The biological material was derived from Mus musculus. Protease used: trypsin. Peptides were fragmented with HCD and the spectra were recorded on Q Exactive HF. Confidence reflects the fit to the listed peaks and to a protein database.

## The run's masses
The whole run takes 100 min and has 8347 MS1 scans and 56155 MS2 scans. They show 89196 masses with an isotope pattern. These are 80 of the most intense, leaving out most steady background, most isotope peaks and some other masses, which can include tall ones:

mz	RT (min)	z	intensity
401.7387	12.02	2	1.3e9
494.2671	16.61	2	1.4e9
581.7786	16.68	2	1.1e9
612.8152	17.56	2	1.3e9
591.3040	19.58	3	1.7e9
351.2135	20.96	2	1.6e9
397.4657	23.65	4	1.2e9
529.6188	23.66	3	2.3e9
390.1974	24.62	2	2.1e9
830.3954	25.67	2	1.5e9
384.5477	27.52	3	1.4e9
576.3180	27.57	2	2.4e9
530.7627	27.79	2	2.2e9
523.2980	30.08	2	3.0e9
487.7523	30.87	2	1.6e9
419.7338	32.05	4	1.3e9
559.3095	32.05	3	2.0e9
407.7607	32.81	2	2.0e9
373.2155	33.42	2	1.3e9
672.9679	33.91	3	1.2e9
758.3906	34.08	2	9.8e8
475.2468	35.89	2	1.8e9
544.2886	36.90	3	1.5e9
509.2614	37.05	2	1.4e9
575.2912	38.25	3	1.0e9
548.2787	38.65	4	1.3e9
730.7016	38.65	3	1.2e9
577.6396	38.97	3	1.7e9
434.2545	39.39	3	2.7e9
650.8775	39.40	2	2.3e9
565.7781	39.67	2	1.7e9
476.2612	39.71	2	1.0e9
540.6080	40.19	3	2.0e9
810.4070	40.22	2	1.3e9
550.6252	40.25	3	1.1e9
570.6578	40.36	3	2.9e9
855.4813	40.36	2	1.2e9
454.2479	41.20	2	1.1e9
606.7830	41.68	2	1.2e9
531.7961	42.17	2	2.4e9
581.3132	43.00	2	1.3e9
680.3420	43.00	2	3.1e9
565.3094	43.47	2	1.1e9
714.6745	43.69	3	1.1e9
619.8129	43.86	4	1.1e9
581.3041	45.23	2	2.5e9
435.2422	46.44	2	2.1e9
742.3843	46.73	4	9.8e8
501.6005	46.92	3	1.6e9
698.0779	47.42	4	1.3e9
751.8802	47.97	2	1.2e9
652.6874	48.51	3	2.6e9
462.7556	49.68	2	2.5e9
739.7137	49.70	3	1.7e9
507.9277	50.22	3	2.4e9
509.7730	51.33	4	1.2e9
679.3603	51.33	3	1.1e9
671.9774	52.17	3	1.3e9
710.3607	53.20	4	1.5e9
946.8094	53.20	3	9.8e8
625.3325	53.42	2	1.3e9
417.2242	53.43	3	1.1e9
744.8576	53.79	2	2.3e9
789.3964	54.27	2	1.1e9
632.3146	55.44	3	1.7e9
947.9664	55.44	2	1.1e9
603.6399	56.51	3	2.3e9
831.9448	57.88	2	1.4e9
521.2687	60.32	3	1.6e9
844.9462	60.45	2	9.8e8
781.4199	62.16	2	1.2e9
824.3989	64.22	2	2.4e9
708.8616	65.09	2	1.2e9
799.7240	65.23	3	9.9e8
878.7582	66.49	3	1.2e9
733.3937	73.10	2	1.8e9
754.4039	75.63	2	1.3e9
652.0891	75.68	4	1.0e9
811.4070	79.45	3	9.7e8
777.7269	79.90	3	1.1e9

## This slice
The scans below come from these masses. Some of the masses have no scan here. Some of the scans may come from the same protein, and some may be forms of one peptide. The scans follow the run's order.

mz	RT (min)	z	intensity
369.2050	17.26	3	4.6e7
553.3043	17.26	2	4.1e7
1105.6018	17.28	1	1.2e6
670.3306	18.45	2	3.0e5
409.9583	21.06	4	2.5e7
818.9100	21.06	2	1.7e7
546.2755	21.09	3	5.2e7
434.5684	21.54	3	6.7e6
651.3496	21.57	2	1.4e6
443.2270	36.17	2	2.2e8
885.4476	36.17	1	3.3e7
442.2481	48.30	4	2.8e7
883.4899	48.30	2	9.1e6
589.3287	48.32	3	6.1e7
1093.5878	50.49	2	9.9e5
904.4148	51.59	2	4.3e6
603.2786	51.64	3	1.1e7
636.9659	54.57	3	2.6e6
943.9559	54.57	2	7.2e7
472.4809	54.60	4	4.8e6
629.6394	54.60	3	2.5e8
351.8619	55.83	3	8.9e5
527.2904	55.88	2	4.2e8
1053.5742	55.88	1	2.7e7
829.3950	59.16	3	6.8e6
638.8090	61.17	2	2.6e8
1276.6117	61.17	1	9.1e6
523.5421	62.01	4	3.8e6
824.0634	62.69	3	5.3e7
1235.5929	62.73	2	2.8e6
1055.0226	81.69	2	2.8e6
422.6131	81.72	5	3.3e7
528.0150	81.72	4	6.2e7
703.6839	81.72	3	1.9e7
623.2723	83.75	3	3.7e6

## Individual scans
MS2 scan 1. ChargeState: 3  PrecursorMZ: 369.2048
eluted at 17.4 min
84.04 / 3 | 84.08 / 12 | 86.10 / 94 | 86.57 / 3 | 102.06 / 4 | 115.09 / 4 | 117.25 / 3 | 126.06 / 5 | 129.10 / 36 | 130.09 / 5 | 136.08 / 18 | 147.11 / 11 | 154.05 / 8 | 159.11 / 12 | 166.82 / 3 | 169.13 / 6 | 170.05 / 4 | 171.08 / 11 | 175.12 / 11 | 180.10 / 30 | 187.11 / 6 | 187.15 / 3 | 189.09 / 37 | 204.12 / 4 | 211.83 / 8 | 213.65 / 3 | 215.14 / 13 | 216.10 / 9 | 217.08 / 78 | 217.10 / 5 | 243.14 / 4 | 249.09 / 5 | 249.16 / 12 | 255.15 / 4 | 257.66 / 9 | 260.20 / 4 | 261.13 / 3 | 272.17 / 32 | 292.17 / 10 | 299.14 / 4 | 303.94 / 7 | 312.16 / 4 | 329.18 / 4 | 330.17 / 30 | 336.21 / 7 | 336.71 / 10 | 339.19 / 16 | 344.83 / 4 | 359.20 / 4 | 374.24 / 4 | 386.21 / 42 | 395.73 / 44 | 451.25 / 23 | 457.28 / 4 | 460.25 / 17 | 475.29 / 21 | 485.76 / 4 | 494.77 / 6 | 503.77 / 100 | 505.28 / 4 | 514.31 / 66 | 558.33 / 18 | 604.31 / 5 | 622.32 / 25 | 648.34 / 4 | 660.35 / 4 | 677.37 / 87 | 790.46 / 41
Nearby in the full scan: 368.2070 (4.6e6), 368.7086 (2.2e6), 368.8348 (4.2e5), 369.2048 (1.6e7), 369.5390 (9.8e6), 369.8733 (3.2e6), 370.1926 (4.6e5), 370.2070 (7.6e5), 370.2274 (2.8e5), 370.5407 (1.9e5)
Fragment assignments: 84.04 Imm-E-18 | 84.08 Imm-K-17 | 86.10 Imm-L/I | 102.06 Imm-E | 136.08 Imm-Y | 159.11 a2 | 175.12 y1 | 187.11 b2 | 189.09 int SE-28 | 215.14 int EL-28 | 217.08 int SE | 243.14 int EL | 255.15 y2-17 | 257.66 y4^2+ | 272.17 y2 | 292.17 int YK | 312.16 int SEL-18 | 330.17 int SEL | 339.19 y5^2+ | 386.21 y3 | 395.73 y6^2+ | 451.25 y7-18^2+ | 460.25 y7^2+ | 494.77 y8-18^2+ | 503.77 y8^2+ | 514.31 y4 | 677.37 y5 | 790.46 y6
Plausible peptides:
1. VSELYKNPR (prob. 99%)
Protein: Glycogen phosphorylase, muscle form (Pygm, Q9WUB3)

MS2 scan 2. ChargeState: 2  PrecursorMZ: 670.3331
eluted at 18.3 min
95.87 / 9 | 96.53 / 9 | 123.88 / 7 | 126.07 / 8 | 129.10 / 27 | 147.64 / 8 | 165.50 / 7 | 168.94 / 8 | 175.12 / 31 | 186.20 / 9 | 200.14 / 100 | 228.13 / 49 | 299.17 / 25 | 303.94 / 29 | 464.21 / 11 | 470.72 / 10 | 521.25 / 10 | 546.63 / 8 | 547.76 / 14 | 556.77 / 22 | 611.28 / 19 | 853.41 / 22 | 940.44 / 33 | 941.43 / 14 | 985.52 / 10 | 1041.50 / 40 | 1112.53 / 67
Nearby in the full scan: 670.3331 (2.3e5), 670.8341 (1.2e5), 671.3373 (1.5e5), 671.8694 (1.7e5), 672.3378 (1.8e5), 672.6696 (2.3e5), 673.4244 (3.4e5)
Fragment assignments: 175.12 y1 | 200.14 a2 | 228.13 b2 | 299.17 b3 | 464.21 y4 | 470.72 y8^2+ | 521.25 y9^2+ | 547.76 y10-18^2+ | 556.77 y10^2+ | 611.28 y5 | 853.41 y7 | 940.44 y8 | 1041.50 y9 | 1112.53 y10
Plausible peptides:
1. NIATSGK[Carbamidomethyl]FSSDR (prob. 75%)
Protein: Glycogen phosphorylase, muscle form (Pygm, Q9WUB3), if the peptide is right

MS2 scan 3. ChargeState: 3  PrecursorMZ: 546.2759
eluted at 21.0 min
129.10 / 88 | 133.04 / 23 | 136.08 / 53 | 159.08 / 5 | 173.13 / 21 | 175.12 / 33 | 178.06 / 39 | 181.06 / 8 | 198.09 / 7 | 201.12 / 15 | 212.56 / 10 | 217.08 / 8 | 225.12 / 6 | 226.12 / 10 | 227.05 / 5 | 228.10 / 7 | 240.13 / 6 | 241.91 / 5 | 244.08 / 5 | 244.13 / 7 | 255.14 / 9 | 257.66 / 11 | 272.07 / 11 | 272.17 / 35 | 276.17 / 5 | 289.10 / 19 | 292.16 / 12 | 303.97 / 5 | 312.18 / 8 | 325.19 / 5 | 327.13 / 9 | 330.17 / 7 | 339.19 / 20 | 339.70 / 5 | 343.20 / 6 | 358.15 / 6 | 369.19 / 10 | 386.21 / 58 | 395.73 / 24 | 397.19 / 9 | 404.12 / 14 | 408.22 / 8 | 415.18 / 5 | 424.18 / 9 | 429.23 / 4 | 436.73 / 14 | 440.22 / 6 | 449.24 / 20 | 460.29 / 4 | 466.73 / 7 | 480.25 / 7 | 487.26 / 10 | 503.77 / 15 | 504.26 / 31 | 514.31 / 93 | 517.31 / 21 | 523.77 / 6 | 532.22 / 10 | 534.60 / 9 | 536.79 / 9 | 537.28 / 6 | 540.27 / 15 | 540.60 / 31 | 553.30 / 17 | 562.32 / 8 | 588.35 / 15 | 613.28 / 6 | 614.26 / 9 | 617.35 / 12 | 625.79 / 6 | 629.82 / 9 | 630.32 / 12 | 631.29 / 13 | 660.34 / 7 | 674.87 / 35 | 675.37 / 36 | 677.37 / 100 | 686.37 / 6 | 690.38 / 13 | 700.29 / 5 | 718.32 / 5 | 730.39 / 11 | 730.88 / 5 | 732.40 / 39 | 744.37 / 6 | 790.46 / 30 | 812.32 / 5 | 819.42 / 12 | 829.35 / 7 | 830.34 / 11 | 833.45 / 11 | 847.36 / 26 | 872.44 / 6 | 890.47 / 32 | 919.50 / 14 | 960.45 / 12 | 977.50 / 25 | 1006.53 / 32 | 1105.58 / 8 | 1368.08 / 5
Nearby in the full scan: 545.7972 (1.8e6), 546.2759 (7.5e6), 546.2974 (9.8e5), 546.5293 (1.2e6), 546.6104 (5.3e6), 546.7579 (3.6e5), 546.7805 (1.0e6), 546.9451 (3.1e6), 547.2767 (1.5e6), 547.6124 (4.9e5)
Relative to scan 1, the neutral mass is about 531.21 Da heavier. Shared peaks include scan 1's y3, y4, y4^2+, y5, y5^2+, y6, y6^2+ and y8^2+. Moved by the same mass: that scan's b2 to 718.32 (b6 here).
Fragment assignments: 133.04 a1 | 136.08 Imm-Y | 175.12 y1 | 217.08 int SE | 244.13 int DK | 255.14 y2-17 | 257.66 y4^2+ | 272.07 b2-17 | 272.17 y2 | 289.10 b2 | 292.16 int YK | 330.17 int SEL | 339.19 y5^2+ | 343.20 int DKV | 369.19 y3-17 | 386.21 y3 | 395.73 y6^2+ | 404.12 b3 | 415.18 b7-18^2+ | 424.18 b7^2+ | 429.23 int VSEL | 503.77 y8^2+ | 514.31 y4 | 532.22 b4 | 540.27 prec-18^3+ | 540.60 prec-17^3+ | 553.30 y9^2+ | 613.28 b5-18 | 614.26 b5-17 | 617.35 y10^2+ | 631.29 b5 | 660.34 y5-17 | 674.87 y11^2+ | 675.37 y11^2+ iso1 | 677.37 y5 | 718.32 b6 | 730.39 y12-17^2+ | 790.46 y6 | 829.35 b7-18 | 830.34 b7-17 | 847.36 b7 | 919.50 y7 | 960.45 b8 | 1006.53 y8
Plausible peptides:
1. C[Carbamidomethyl]QDKVSELYKNPR (prob. 99%)
Protein: Glycogen phosphorylase, muscle form (Pygm, Q9WUB3)
Further peaks fit a co-eluting peptide: LSGTGSAGATIR (2+), giving 201.12 b2 | 460.29 y4 | 517.31 y5 | 588.35 y6 | 732.40 y8 | 833.45 y9 | 890.47 y10 | 977.50 y11

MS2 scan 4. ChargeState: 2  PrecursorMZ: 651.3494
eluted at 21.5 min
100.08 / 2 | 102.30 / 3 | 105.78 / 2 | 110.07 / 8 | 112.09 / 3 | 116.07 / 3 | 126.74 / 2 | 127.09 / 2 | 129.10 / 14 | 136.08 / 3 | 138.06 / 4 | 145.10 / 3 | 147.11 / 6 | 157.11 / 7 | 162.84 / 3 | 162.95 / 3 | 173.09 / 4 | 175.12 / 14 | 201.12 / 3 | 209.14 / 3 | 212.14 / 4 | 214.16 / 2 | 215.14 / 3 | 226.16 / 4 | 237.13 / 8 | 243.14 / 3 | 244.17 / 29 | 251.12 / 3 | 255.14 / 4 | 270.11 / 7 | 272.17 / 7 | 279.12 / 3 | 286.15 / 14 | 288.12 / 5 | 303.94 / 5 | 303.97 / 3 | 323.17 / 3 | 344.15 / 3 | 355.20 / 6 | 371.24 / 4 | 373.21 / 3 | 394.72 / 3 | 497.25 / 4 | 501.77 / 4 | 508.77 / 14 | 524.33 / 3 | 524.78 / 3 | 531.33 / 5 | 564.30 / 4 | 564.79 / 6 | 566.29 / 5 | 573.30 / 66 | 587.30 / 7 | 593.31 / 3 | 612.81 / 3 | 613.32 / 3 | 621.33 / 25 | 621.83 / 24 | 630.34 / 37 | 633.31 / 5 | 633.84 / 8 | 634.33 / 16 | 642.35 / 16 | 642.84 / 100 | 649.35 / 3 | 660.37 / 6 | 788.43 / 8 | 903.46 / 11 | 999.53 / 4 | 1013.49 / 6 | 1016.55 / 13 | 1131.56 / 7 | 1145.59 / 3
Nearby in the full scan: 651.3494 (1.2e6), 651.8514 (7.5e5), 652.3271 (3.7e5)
Fragment assignments: 112.09 Imm-R-17 | 157.11 y1-18 | 175.12 y1 | 251.12 int FM-28 | 255.14 y2-17 | 272.17 y2 | 279.12 int FM | 286.15 b2 | 371.24 y3 | 394.72 y6-17^2+ | 497.25 b4 | 508.77 y8^2+ | 564.30 b9^2+ | 564.79 y9-17^2+ | 573.30 y9^2+ | 642.35 prec-18^2+ | 642.84 prec-17^2+ | 649.35 y5 | 788.43 y6-17 | 999.53 y8-17 | 1013.49 b8-17 | 1016.55 y8 | 1145.59 y9
Plausible peptides:
1. REPNRFMVPR (prob. 99%)
Protein: Glycogen phosphorylase, muscle form (Pygm, Q9WUB3)

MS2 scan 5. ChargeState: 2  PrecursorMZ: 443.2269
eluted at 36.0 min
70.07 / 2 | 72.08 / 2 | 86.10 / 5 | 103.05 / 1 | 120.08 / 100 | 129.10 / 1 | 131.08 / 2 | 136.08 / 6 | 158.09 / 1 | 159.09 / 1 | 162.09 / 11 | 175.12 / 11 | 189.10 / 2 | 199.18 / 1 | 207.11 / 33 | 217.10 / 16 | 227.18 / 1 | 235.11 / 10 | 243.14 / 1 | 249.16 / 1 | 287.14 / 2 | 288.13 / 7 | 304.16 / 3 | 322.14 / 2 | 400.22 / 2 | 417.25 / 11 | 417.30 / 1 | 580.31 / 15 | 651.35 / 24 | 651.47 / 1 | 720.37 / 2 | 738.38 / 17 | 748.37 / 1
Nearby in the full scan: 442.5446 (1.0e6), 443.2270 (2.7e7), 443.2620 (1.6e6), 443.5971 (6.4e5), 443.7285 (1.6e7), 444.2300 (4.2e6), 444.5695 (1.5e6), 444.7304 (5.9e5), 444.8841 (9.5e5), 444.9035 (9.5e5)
Fragment assignments: 86.10 Imm-L/I | 120.08 Imm-F | 136.08 Imm-Y | 158.09 y1-17 | 175.12 y1 | 207.11 a2 | 217.10 b2-18 | 235.11 b2 | 243.14 int LE | 287.14 y2-17 | 288.13 b3-18 | 304.16 y2 | 322.14 int SAY | 400.22 y3-17 | 417.25 y3 | 580.31 y4 | 651.35 y5 | 720.37 y6-18 | 738.38 y6
Plausible peptides:
1. FSAYLER (prob. 99%)
Protein: Glycogen phosphorylase, muscle form (Pygm, Q9WUB3)

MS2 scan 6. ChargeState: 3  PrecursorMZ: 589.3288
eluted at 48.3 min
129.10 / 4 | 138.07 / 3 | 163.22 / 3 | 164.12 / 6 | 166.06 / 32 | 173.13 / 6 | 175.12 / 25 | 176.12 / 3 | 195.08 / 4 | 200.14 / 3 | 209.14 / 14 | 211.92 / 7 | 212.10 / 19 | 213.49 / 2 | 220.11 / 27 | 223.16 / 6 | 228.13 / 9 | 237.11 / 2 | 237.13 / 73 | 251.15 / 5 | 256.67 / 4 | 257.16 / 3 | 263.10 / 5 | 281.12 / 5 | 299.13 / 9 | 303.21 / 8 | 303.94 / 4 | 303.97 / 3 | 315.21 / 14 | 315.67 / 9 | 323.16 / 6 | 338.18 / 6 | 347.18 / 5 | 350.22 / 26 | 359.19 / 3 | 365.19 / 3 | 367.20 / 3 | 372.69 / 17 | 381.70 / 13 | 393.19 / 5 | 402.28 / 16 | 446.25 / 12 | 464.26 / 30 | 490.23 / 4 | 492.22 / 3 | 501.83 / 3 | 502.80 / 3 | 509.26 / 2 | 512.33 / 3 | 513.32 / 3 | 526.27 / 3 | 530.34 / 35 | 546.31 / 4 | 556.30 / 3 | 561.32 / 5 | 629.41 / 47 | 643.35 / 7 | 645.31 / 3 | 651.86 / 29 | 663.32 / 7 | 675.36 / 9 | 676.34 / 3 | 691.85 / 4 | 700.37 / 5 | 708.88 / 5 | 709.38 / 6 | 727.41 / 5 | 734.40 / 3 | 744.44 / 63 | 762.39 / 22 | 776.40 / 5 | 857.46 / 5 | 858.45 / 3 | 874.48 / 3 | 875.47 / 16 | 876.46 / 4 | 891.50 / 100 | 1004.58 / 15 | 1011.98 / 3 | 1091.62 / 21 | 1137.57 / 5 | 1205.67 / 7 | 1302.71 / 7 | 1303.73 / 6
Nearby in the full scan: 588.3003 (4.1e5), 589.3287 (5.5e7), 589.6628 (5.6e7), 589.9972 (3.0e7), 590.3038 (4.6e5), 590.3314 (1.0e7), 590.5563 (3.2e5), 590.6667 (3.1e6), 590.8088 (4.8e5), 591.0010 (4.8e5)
Fragment assignments: 175.12 y1 | 209.14 a2 | 212.10 int NP | 223.16 int HI-28 | 228.13 int IN | 237.13 b2 | 251.15 int HI | 257.16 y4-17^2+ | 263.10 int FD | 281.12 int PNS-18 | 299.13 int PNS | 303.21 y2 | 315.21 y5^2+ | 338.18 b6^2+ | 350.22 b3 | 365.19 int HIN | 372.69 b7-18^2+ | 381.70 b7^2+ | 402.28 y3 | 446.25 y7^2+ | 464.26 b4 | 502.80 y8^2+ | 512.33 y4-18 | 513.32 y4-17 | 530.34 y4 | 546.31 y9^2+ | 556.30 y14^3+ | 561.32 b5 | 629.41 y5 | 643.35 y11-17^2+ | 651.86 y11^2+ | 675.36 b6 | 700.37 y12-17^2+ | 708.88 y12^2+ | 709.38 y12^2+ iso1 | 727.41 y6-17 | 744.44 y6 | 762.39 b7 | 857.46 b8-18 | 858.45 b8-17 | 874.48 y7-17 | 875.47 b8 | 891.50 y7 | 1004.58 y8 | 1091.62 y9 | 1137.57 b10 | 1205.67 y10 | 1302.71 y11
Plausible peptides:
1. VHINPNSLFDVQVKR (prob. 99%)
Protein: Glycogen phosphorylase, muscle form (Pygm, Q9WUB3)

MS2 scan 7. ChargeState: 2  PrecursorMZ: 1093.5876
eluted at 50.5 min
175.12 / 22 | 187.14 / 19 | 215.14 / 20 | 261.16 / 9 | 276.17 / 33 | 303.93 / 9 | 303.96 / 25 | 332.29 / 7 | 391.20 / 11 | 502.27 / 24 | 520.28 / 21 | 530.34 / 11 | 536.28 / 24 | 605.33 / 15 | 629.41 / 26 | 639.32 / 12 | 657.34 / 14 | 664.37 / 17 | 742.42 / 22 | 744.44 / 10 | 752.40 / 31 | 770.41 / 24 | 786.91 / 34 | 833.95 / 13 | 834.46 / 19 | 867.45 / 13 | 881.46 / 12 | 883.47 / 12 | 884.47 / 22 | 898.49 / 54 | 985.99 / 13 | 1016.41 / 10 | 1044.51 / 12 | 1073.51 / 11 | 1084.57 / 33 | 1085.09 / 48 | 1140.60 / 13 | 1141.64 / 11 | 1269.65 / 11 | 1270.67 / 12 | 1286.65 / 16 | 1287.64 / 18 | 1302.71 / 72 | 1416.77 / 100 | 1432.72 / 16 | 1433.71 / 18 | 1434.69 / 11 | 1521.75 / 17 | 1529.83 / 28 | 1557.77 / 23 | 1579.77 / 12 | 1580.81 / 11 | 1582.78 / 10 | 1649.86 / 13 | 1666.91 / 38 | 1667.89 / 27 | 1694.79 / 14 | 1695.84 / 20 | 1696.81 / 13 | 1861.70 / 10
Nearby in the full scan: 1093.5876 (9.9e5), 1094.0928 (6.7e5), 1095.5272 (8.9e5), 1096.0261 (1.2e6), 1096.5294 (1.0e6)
Relative to scan 6, the neutral mass is about 420.20 Da heavier. Recurring here: scan 6's y1, y4, y5, y6 and y11. Shifted by that mass: scan 6's b2 to 657.34 (b5 here), b3 to 770.41 (b6 here), b4 to 884.47 (b7 here), b10 to 1557.77 (b13 here).
Fragment assignments: 175.12 y1 | 502.27 b4-18 | 520.28 b4 | 530.34 y4 | 629.41 y5 | 639.32 b5-18 | 657.34 b5 | 742.42 a6 | 744.44 y6 | 752.40 b6-18 | 770.41 b6 | 833.95 y14^2+ | 834.46 y14^2+ iso1 | 884.47 b7 | 1084.57 prec-18^2+ | 1085.09 prec-17^2+ | 1302.71 y11 | 1416.77 y12 | 1529.83 y13 | 1557.77 b13 | 1649.86 y14-17 | 1666.91 y14
Plausible peptides:
1. EYKVHINPNSLFDVQVKR (prob. 90%)
Protein: Glycogen phosphorylase, muscle form (Pygm, Q9WUB3)
Further peaks fit a co-eluting peptide: TIFKDFYELEPHKFQNK (2+), giving 215.14 b2 | 261.16 y2 | 536.28 y4 | 605.33 b5 | 898.49 y7 | 1044.51 b8 | 1269.65 y10

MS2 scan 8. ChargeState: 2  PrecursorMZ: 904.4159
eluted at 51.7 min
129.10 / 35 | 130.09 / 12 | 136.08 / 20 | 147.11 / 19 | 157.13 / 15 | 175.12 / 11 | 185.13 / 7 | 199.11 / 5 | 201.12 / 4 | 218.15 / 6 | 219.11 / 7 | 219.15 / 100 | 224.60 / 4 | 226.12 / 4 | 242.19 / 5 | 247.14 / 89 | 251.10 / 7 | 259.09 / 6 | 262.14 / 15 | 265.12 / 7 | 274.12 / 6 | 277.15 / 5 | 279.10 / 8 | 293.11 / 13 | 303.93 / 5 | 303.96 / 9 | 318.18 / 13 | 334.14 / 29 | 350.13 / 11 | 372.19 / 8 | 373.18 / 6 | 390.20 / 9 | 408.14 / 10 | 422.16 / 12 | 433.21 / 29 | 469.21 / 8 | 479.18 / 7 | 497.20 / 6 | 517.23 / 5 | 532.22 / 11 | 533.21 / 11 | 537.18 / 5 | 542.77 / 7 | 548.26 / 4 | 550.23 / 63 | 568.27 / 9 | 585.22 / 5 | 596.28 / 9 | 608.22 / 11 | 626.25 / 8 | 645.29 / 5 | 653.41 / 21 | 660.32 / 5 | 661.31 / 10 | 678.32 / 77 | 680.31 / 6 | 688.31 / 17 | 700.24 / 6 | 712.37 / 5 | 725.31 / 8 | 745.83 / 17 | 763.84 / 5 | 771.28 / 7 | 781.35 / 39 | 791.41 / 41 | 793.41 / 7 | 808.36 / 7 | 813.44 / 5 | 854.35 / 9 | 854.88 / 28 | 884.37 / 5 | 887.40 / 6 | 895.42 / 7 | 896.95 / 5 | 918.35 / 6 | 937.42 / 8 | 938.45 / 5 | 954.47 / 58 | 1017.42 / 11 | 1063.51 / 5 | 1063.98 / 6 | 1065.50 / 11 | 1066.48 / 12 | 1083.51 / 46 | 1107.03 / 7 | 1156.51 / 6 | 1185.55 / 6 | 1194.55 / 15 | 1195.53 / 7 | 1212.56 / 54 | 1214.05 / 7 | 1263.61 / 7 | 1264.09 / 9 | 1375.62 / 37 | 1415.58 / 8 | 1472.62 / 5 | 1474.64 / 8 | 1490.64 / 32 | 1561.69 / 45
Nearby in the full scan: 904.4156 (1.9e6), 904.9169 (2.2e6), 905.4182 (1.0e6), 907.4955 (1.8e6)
Fragment assignments: 129.10 y1-18 | 130.09 y1-17 | 136.08 Imm-Y | 147.11 y1 | 219.11 int FA | 219.15 a2 | 242.19 int IK | 247.14 b2 | 251.10 int DY-28 | 259.09 int EE | 262.14 y2 | 265.12 int YE-28 | 277.15 int YI | 279.10 int DY | 293.11 int YE | 318.18 b3 | 334.14 int FAD | 350.13 int ADY | 372.19 y3-18 | 373.18 y3-17 | 390.20 y3 | 408.14 int DYE | 422.16 int YEE | 433.21 b4 | 497.20 int FADY | 532.22 y4-18 | 533.21 y4-17 | 537.18 int DYEE | 550.23 y4 | 568.27 a5 | 585.22 int YEEY | 596.28 b5 | 678.32 y5 | 688.31 y10^2+ | 725.31 b6 | 745.83 y11^2+ | 781.35 y12^2+ | 791.41 y6 | 854.35 b7 | 854.88 y13^2+ | 954.47 y7 | 1017.42 b8 | 1065.50 y8-18 | 1066.48 y8-17 | 1083.51 y8 | 1194.55 y9-18 | 1195.53 y9-17 | 1212.56 y9 | 1375.62 y10 | 1490.64 y11 | 1561.69 y12
Plausible peptides:
1. VFADYEEYIKC[Carbamidomethyl]QDK (prob. 99%)
Protein: Glycogen phosphorylase, muscle form (Pygm, Q9WUB3)

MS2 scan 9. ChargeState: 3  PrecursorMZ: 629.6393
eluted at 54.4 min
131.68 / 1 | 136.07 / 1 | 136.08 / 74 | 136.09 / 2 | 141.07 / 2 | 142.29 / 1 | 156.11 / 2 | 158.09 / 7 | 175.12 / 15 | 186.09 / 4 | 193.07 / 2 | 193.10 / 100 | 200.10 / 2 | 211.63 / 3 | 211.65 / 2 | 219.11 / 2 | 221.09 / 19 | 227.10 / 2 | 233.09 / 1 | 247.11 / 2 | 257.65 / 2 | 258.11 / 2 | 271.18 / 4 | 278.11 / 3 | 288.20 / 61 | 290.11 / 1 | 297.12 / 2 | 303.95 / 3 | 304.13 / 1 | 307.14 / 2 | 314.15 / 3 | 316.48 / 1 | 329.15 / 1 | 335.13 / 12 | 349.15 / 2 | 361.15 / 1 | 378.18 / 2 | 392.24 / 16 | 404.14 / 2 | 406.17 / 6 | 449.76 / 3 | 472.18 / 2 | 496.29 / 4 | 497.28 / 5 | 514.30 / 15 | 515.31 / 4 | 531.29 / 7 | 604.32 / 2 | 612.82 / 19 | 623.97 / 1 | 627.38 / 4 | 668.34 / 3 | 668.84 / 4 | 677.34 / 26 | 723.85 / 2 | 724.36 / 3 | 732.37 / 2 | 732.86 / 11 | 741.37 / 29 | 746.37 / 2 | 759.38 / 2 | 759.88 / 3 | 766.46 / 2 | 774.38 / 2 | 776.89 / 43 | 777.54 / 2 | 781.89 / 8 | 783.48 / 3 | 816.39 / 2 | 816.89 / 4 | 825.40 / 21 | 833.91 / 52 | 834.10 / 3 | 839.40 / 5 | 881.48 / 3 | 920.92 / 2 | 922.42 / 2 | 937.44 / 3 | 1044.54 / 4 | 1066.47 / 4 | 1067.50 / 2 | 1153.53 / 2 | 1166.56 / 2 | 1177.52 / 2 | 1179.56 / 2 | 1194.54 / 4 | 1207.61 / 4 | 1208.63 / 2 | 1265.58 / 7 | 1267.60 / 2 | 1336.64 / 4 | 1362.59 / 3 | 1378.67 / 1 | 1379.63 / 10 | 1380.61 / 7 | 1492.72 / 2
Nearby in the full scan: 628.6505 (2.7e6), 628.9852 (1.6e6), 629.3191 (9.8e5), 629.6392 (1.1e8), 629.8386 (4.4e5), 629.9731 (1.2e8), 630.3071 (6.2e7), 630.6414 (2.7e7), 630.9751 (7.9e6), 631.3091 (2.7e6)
Fragment assignments: 136.08 Imm-Y | 158.09 y1-17 | 175.12 y1 | 186.09 int NA | 193.10 a2 | 200.10 int AQ | 221.09 b2 | 227.10 int PE | 257.65 y4^2+ | 258.11 int QE | 271.18 y2-17 | 278.11 int YN | 288.20 y2 | 307.14 a3 | 335.13 b3 | 349.15 int YNA | 378.18 a4 | 392.24 y6^2+ | 406.17 b4 | 449.76 y7^2+ | 496.29 y4-18 | 497.28 y4-17 | 514.30 y4 | 531.29 y8^2+ | 612.82 y9^2+ | 627.38 y5 | 668.34 y10-18^2+ | 668.84 y10-18^2+ iso1 | 677.34 y10^2+ | 732.37 y11-18^2+ | 732.86 y11-17^2+ | 741.37 y11^2+ | 766.46 y6-17 | 776.89 y12^2+ | 783.48 y6 | 825.40 y13-17^2+ | 833.91 y13^2+ | 881.48 y7-17 | 1044.54 y8-17 | 1207.61 y9-17 | 1336.64 y10-17
Plausible peptides:
1. GYNAQEYYDRIPELR (prob. 99%)
Protein: Glycogen phosphorylase, muscle form (Pygm, Q9WUB3)

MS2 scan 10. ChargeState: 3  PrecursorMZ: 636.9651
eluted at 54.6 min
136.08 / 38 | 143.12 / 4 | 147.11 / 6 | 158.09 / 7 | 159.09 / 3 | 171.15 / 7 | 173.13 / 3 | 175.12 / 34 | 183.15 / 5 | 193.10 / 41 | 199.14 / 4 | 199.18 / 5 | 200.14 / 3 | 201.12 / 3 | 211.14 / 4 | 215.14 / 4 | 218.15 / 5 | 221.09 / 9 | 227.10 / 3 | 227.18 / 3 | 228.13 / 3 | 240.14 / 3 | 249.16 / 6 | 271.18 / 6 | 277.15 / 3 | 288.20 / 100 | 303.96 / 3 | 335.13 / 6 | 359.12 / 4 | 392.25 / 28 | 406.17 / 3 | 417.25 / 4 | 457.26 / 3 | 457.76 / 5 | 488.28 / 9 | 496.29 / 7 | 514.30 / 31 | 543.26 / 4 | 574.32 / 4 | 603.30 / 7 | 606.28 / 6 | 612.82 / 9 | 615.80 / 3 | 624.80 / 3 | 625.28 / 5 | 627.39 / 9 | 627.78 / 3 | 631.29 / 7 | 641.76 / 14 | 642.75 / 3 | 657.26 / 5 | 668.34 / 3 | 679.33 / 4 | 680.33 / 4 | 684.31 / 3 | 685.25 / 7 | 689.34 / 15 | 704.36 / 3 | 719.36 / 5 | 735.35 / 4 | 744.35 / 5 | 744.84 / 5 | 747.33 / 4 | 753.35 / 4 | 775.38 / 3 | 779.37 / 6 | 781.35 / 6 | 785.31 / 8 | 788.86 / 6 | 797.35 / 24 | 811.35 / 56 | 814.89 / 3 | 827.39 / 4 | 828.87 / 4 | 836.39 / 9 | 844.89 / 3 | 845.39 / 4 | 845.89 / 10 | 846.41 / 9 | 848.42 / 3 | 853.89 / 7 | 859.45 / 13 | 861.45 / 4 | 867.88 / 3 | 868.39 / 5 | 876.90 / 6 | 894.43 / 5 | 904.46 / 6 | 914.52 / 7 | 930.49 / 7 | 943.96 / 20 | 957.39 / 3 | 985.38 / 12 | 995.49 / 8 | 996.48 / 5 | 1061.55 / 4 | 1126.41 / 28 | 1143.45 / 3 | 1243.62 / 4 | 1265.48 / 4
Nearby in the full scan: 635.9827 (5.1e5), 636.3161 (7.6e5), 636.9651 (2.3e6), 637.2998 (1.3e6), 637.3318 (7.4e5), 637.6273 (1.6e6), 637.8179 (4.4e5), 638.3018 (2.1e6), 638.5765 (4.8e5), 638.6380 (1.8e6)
Against scan 9, this peptide measures about 21.98 Da heavier. Recurring here: that scan's b3, b4, y1, y2, y4, y5, y6^2+ and y9^2+.
Fragment assignments: 136.08 Imm-Y | 158.09 y1-17 | 175.12 y1 | 183.15 int IP-28 | 193.10 a2 | 211.14 int IP | 221.09 b2 | 227.10 int PE | 271.18 y2-17 | 288.20 y2 | 335.13 b3 | 392.25 y6^2+ | 406.17 b4 | 417.25 y3 | 496.29 y4-18 | 514.30 y4 | 612.82 y9^2+ | 627.39 y5 | 631.29 prec-17^3+ | 641.76 b10^2+ | 657.26 a6 | 679.33 y10-18^2+ | 685.25 b6 | 779.37 y12-17^2+ | 811.35 b13^2+ | 836.39 y13-17^2+ | 867.88 b14^2+ | 1126.41 b9 | 1265.48 b10-17
Plausible peptides:
1. GYNAQEYYDRIPELR with a sodium ion in place of a proton (+21.982 Da) (unlocalised) (prob. 90%)
Protein: Glycogen phosphorylase, muscle form (Pygm, Q9WUB3)

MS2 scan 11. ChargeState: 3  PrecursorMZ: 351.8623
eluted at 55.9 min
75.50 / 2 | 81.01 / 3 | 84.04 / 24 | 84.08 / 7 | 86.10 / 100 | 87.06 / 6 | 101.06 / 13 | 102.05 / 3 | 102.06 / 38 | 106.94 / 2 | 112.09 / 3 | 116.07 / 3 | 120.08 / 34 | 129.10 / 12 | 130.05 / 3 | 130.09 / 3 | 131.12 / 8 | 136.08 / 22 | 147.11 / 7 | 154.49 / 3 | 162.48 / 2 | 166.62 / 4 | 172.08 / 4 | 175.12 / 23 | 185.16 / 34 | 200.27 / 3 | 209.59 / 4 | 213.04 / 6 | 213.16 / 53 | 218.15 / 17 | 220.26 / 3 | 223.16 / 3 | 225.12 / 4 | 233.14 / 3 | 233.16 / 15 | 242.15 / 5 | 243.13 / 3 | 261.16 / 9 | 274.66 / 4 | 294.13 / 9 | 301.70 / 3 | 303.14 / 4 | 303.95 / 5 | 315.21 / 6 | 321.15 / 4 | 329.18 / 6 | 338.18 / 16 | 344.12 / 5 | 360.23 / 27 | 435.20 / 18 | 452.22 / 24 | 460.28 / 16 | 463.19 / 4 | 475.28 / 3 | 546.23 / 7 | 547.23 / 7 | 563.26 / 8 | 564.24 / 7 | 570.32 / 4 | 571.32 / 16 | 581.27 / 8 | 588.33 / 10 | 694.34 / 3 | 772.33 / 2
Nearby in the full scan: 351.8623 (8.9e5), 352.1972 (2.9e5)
Fragment assignments: 84.04 Imm-E-18 | 86.10 Imm-L/I | 87.06 Imm-N | 102.06 Imm-E | 112.09 Imm-R-17 | 120.08 Imm-F | 136.08 Imm-Y | 175.12 y1 | 185.16 a2 | 213.16 b2 | 225.12 int LE-18 | 233.16 int IF-28 | 243.13 int LE | 261.16 int IF | 321.15 y2-17 | 338.18 y2 | 360.23 b3 | 435.20 y3-17 | 452.22 y3 | 563.26 y4-18 | 564.24 y4-17 | 581.27 y4
Plausible peptides:
1. VIFLENYR (prob. 99%)
Protein: Glycogen phosphorylase, muscle form (Pygm, Q9WUB3) (or a close relative)

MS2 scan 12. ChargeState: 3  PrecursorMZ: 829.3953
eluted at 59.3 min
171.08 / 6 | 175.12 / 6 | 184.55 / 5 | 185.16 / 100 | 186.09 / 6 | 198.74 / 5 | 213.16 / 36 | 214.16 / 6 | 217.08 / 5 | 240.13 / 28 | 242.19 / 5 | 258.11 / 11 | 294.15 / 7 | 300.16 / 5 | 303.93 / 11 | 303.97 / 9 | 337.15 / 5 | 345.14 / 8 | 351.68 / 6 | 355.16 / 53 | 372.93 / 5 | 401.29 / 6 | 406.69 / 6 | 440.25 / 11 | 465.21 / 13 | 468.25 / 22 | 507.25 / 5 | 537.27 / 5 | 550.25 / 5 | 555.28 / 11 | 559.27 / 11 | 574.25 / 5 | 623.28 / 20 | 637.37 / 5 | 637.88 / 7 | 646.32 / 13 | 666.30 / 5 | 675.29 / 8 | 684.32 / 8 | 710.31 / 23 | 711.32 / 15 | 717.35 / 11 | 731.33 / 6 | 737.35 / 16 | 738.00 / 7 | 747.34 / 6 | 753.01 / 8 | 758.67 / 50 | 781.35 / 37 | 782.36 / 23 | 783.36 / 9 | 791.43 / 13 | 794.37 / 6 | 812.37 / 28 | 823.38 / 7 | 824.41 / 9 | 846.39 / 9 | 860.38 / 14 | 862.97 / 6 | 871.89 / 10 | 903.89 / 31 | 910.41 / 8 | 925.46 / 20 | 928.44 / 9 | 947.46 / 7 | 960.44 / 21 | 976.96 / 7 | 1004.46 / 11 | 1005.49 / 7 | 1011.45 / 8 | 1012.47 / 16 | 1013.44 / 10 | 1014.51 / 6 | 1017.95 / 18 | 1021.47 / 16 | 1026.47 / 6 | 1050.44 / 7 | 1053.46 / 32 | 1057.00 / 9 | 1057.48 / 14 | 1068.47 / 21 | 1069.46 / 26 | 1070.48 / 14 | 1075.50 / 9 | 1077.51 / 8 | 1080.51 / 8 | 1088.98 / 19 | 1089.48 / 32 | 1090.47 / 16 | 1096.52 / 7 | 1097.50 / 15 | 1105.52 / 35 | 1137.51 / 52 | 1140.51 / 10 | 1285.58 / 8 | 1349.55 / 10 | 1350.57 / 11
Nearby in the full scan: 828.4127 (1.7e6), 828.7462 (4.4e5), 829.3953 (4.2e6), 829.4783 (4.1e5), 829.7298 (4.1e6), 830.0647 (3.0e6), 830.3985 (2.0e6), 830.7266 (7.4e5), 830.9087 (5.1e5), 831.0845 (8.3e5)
Fragment assignments: no ion series assigned
Plausible peptides: not identified

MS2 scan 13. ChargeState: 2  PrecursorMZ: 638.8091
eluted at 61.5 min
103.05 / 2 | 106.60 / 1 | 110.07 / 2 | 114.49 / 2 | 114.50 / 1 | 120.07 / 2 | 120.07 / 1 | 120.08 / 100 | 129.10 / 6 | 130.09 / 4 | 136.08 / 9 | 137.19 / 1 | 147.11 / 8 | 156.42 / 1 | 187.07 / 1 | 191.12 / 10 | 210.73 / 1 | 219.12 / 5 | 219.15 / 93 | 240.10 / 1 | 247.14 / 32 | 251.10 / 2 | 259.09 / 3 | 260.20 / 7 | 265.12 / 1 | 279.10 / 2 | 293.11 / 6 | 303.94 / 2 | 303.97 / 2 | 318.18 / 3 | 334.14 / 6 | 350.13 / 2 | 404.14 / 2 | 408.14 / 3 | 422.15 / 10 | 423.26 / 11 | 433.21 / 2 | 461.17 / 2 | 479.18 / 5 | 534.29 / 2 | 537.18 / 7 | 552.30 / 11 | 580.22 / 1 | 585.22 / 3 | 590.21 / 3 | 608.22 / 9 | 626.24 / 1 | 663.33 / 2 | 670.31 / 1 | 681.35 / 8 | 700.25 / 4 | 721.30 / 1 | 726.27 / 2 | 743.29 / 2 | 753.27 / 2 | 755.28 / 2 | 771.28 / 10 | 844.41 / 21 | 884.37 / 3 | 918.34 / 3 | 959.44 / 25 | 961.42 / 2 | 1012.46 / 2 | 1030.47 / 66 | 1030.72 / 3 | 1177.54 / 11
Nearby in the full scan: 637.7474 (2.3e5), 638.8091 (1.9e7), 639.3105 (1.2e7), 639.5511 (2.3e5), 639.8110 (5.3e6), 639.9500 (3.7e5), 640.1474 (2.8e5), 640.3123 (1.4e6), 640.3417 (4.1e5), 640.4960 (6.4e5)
Relative to scan 8, this peptide measures about 531.21 Da lighter. Shared peaks include scan 8's b2, b3, b4 and y1. Moved by the same mass: scan 8's y6 to 260.20 (y2 here), y7 to 423.26 (y3 here), y8 to 552.30 (y4 here), y9 to 681.35 (y5 here), y10 to 844.41 (y6 here).
Fragment assignments: 120.08 Imm-F | 129.10 y1-18 | 130.09 y1-17 | 136.08 Imm-Y | 147.11 y1 | 187.07 int AD | 219.15 a2 | 247.14 b2 | 251.10 int DY-28 | 259.09 int EE | 260.20 y2 | 265.12 int YE-28 | 279.10 int DY | 293.11 int YE | 318.18 b3 | 334.14 int FAD | 350.13 int ADY | 404.14 int YEE-18 | 408.14 int DYE | 422.15 int YEE | 423.26 y3 | 433.21 b4 | 479.18 int ADYE | 534.29 y4-18 | 537.18 int DYEE | 552.30 y4 | 585.22 int YEEY | 663.33 y5-18 | 681.35 y5 | 844.41 y6 | 959.44 y7 | 1012.46 y8-18 | 1030.47 y8 | 1177.54 y9
Plausible peptides:
1. VFADYEEYIK (prob. 99%)
Protein: Glycogen phosphorylase, muscle form (Pygm, Q9WUB3)

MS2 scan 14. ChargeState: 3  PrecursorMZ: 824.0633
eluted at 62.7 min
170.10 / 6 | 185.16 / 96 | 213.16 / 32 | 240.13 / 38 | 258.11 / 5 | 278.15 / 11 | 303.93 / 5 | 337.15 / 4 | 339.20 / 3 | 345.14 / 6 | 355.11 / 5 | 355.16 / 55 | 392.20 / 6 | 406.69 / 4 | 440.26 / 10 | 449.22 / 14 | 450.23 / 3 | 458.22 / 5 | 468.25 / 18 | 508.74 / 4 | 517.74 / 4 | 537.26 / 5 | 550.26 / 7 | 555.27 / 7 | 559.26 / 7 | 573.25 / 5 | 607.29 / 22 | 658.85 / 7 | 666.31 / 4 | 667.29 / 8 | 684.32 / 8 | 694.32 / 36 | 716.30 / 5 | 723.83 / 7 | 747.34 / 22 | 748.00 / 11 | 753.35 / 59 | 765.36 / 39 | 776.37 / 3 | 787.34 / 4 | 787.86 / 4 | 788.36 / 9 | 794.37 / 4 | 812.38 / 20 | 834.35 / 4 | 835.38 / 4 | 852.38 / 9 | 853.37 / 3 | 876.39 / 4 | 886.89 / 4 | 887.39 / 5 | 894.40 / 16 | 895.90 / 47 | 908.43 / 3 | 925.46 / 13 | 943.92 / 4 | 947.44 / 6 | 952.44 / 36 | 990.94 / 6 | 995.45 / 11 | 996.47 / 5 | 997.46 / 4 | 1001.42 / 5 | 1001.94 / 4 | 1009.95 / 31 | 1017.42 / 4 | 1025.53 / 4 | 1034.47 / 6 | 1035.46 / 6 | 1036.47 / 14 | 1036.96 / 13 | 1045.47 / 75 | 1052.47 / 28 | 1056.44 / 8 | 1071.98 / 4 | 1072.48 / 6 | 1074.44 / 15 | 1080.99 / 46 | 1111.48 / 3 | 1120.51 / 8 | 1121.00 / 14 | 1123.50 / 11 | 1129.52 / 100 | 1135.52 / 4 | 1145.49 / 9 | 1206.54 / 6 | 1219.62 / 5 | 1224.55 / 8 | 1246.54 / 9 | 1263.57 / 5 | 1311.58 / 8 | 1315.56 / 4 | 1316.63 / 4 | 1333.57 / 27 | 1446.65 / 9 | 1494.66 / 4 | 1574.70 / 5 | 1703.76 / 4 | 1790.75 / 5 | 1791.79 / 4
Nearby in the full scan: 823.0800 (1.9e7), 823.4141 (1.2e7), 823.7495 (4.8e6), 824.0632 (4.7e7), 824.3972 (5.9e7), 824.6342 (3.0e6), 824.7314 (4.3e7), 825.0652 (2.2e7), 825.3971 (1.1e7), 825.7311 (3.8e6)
Fragment assignments: 185.16 a2 | 213.16 b2 | 240.13 int PAA | 258.11 int EQ | 278.15 y2 | 345.14 int SEQ | 355.16 int PAAD | 392.20 y3 | 449.22 y4 | 458.22 int LSEQ | 468.25 int PAADL | 550.26 y5 | 555.27 int PAADLS | 573.25 y12^2+ | 607.29 y6 | 667.29 y14^2+ | 694.32 y7 | 723.83 y15^2+ | 747.34 y8-18 | 753.35 y23^3+ | 765.36 y8 | 787.86 y16^2+ | 852.38 y17^2+ | 886.89 y18-18^2+ | 887.39 y18-17^2+ | 895.90 y18^2+ | 943.92 y19-17^2+ | 952.44 y19^2+ | 1001.42 y20-17^2+ | 1009.95 y20^2+ | 1017.42 y10 | 1036.47 y21-18^2+ | 1036.96 y21-17^2+ | 1045.47 y21^2+ | 1056.44 y11-18 | 1071.98 y22-18^2+ | 1072.48 y22-17^2+ | 1074.44 y11 | 1080.99 y22^2+ | 1120.51 y23-18^2+ | 1121.00 y23-17^2+ | 1129.52 y23^2+ | 1145.49 y12 | 1246.54 y13 | 1315.56 y14-18 | 1333.57 y14 | 1446.65 y15 | 1574.70 y16 | 1703.76 y17
Plausible peptides:
1. VIPAADLSEQISTAGTEASGTGNMK + a sodium ion in place of a proton (+21.982 Da) (site open) (prob. 90%)
Protein: Glycogen phosphorylase, muscle form (Pygm, Q9WUB3)

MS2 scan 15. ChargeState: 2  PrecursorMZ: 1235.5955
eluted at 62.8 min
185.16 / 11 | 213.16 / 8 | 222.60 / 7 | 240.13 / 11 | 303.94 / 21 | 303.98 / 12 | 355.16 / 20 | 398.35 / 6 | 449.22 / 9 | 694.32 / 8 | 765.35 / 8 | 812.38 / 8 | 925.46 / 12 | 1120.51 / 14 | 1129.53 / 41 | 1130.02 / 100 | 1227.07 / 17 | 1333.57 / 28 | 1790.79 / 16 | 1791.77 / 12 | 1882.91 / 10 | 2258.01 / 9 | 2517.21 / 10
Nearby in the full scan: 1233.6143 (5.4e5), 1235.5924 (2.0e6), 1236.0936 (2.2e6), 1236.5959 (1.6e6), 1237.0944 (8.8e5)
Fragment assignments: 185.16 a2 | 213.16 b2 | 240.13 int PAA | 355.16 int PAAD | 449.22 y4 | 694.32 y7 | 765.35 y8 | 1120.51 y23-18^2+ | 1129.53 y23^2+ | 1130.02 y23^2+ iso1 | 1227.07 prec-17^2+ | 1333.57 y14 | 1790.79 y18 | 2258.01 y23
Plausible peptides:
1. VIPAADLSEQISTAGTEASGTGNMK, carrying a sodium ion in place of a proton (+21.982 Da) at an undetermined site (prob. 40%)
Protein: Glycogen phosphorylase, muscle form (Pygm, Q9WUB3), if the peptide is right

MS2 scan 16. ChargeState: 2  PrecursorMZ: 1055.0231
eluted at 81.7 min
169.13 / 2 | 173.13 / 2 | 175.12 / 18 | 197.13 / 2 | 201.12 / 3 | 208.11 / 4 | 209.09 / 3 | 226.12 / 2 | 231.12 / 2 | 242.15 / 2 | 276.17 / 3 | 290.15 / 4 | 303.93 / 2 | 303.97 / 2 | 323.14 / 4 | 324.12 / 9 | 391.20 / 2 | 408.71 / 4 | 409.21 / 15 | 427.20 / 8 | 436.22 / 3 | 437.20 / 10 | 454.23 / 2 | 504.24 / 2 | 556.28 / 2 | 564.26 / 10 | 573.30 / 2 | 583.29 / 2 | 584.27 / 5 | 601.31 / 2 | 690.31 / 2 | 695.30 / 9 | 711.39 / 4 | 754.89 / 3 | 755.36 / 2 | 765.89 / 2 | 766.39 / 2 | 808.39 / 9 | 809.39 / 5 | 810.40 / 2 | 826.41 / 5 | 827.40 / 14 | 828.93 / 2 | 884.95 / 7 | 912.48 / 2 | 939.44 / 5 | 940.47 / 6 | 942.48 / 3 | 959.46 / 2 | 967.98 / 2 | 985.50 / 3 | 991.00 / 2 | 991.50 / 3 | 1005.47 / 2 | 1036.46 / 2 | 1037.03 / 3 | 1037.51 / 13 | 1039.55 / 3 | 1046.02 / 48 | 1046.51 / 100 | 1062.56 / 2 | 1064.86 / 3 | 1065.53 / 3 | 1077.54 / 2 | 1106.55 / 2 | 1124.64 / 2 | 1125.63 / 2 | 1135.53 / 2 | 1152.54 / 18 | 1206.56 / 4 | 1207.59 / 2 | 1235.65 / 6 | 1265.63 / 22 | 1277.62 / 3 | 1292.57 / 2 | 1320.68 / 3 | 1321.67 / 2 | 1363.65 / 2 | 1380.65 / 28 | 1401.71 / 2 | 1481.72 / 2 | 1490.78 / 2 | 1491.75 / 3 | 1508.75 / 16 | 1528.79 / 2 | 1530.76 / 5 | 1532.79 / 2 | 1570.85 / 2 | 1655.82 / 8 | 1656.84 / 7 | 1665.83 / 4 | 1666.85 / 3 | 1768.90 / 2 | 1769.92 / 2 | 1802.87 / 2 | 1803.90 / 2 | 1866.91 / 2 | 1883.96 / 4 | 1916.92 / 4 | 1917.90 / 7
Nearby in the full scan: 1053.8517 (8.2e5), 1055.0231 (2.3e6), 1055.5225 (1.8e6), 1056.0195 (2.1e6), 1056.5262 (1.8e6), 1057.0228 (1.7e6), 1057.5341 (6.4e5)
Fragment assignments: 175.12 y1 | 208.11 b2-18 | 209.09 b2-17 | 226.12 b2 | 276.17 int FK | 290.15 y2 | 323.14 b3-18 | 324.12 b3-17 | 391.20 int FKD | 427.20 y3 | 436.22 b4-18 | 437.20 b4-17 | 454.23 b4 | 564.26 y4 | 583.29 b5-18 | 584.27 b5-17 | 695.30 y5 | 711.39 b6-18 | 754.89 y12^2+ | 808.39 y6 | 826.41 b7-18 | 827.40 b7-17 | 884.95 y14^2+ | 939.44 y7 | 940.47 b8-17 | 942.48 y15^2+ | 959.46 b16-17^2+ | 967.98 b16^2+ | 991.00 y16^2+ | 991.50 y16^2+ iso1 | 1036.46 y8-17 | 1039.55 b9-17 | 1046.02 prec-18^2+ | 1046.51 prec-17^2+ | 1135.53 y9-17 | 1152.54 y9 | 1265.63 y10 | 1380.65 y11 | 1508.75 y12 | 1655.82 y13 | 1665.83 b14-17 | 1768.90 y14 | 1802.87 b15-17 | 1866.91 y15-17 | 1916.92 b16-18 | 1917.90 b16-17
Plausible peptides:
1. QPDLFKDIVNMLMHHDR (prob. 99%)
Protein: Glycogen phosphorylase, muscle form (Pygm, Q9WUB3)

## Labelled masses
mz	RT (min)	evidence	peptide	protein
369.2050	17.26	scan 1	VSELYKNPR	Pygm
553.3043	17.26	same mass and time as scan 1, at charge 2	VSELYKNPR	Pygm
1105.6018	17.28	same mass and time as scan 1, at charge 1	VSELYKNPR	Pygm
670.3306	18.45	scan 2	NIATSGK[Carbamidomethyl]FSSDR (uncertain)	Pygm, if the peptide is right
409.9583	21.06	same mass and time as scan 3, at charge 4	C[Carbamidomethyl]QDKVSELYKNPR	Pygm
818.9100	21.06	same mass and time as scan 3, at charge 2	C[Carbamidomethyl]QDKVSELYKNPR	Pygm
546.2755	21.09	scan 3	C[Carbamidomethyl]QDKVSELYKNPR	Pygm
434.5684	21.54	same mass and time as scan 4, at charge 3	REPNRFMVPR	Pygm
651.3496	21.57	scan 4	REPNRFMVPR	Pygm
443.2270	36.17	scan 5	FSAYLER	Pygm
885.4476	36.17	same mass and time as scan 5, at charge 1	FSAYLER	Pygm
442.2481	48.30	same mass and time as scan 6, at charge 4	VHINPNSLFDVQVKR	Pygm
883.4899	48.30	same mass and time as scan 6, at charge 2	VHINPNSLFDVQVKR	Pygm
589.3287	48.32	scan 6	VHINPNSLFDVQVKR	Pygm
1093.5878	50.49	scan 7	EYKVHINPNSLFDVQVKR	Pygm
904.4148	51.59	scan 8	VFADYEEYIKC[Carbamidomethyl]QDK	Pygm
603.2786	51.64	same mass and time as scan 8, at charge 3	VFADYEEYIKC[Carbamidomethyl]QDK	Pygm
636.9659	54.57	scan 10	GYNAQEYYDRIPELR, carrying a sodium ion in place of a proton (+21.982 Da) at an undetermined site	Pygm
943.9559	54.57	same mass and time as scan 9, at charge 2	GYNAQEYYDRIPELR	Pygm
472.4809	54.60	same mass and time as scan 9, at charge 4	GYNAQEYYDRIPELR	Pygm
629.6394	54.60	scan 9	GYNAQEYYDRIPELR	Pygm
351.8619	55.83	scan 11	VIFLENYR	Pygm (or a close relative)
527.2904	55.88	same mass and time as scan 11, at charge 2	VIFLENYR	Pygm (or a close relative)
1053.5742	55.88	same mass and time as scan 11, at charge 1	VIFLENYR	Pygm (or a close relative)
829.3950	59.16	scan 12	unknown	-
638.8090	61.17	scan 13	VFADYEEYIK	Pygm
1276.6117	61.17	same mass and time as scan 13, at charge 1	VFADYEEYIK	Pygm
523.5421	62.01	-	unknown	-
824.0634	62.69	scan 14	VIPAADLSEQISTAGTEASGTGNMK with a sodium ion in place of a proton (+21.982 Da) (unlocalised)	Pygm
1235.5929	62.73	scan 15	VIPAADLSEQISTAGTEASGTGNMK, carrying a sodium ion in place of a proton (+21.982 Da) at an undetermined site (only a guess)	Pygm, if the peptide is right
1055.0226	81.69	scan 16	QPDLFKDIVNMLMHHDR	Pygm
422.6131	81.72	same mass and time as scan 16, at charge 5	QPDLFKDIVNMLMHHDR	Pygm
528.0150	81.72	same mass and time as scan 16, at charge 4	QPDLFKDIVNMLMHHDR	Pygm
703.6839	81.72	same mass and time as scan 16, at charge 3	QPDLFKDIVNMLMHHDR	Pygm
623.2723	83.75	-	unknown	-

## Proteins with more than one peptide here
- Scans 1, 3, 4, 5, 6, 7, 8, 9, 10, 11, 13, 14 and 16: 12 peptides of Glycogen phosphorylase, muscle form (Pygm, Q9WUB3). These scans cover residues 546-570, 593-602, 643-650, 657-681, 726-740, 755-771 and 774-796 of its 842 residues. 1 of the peptides could also come from a close relative. Scans 2 and 15 may belong here too.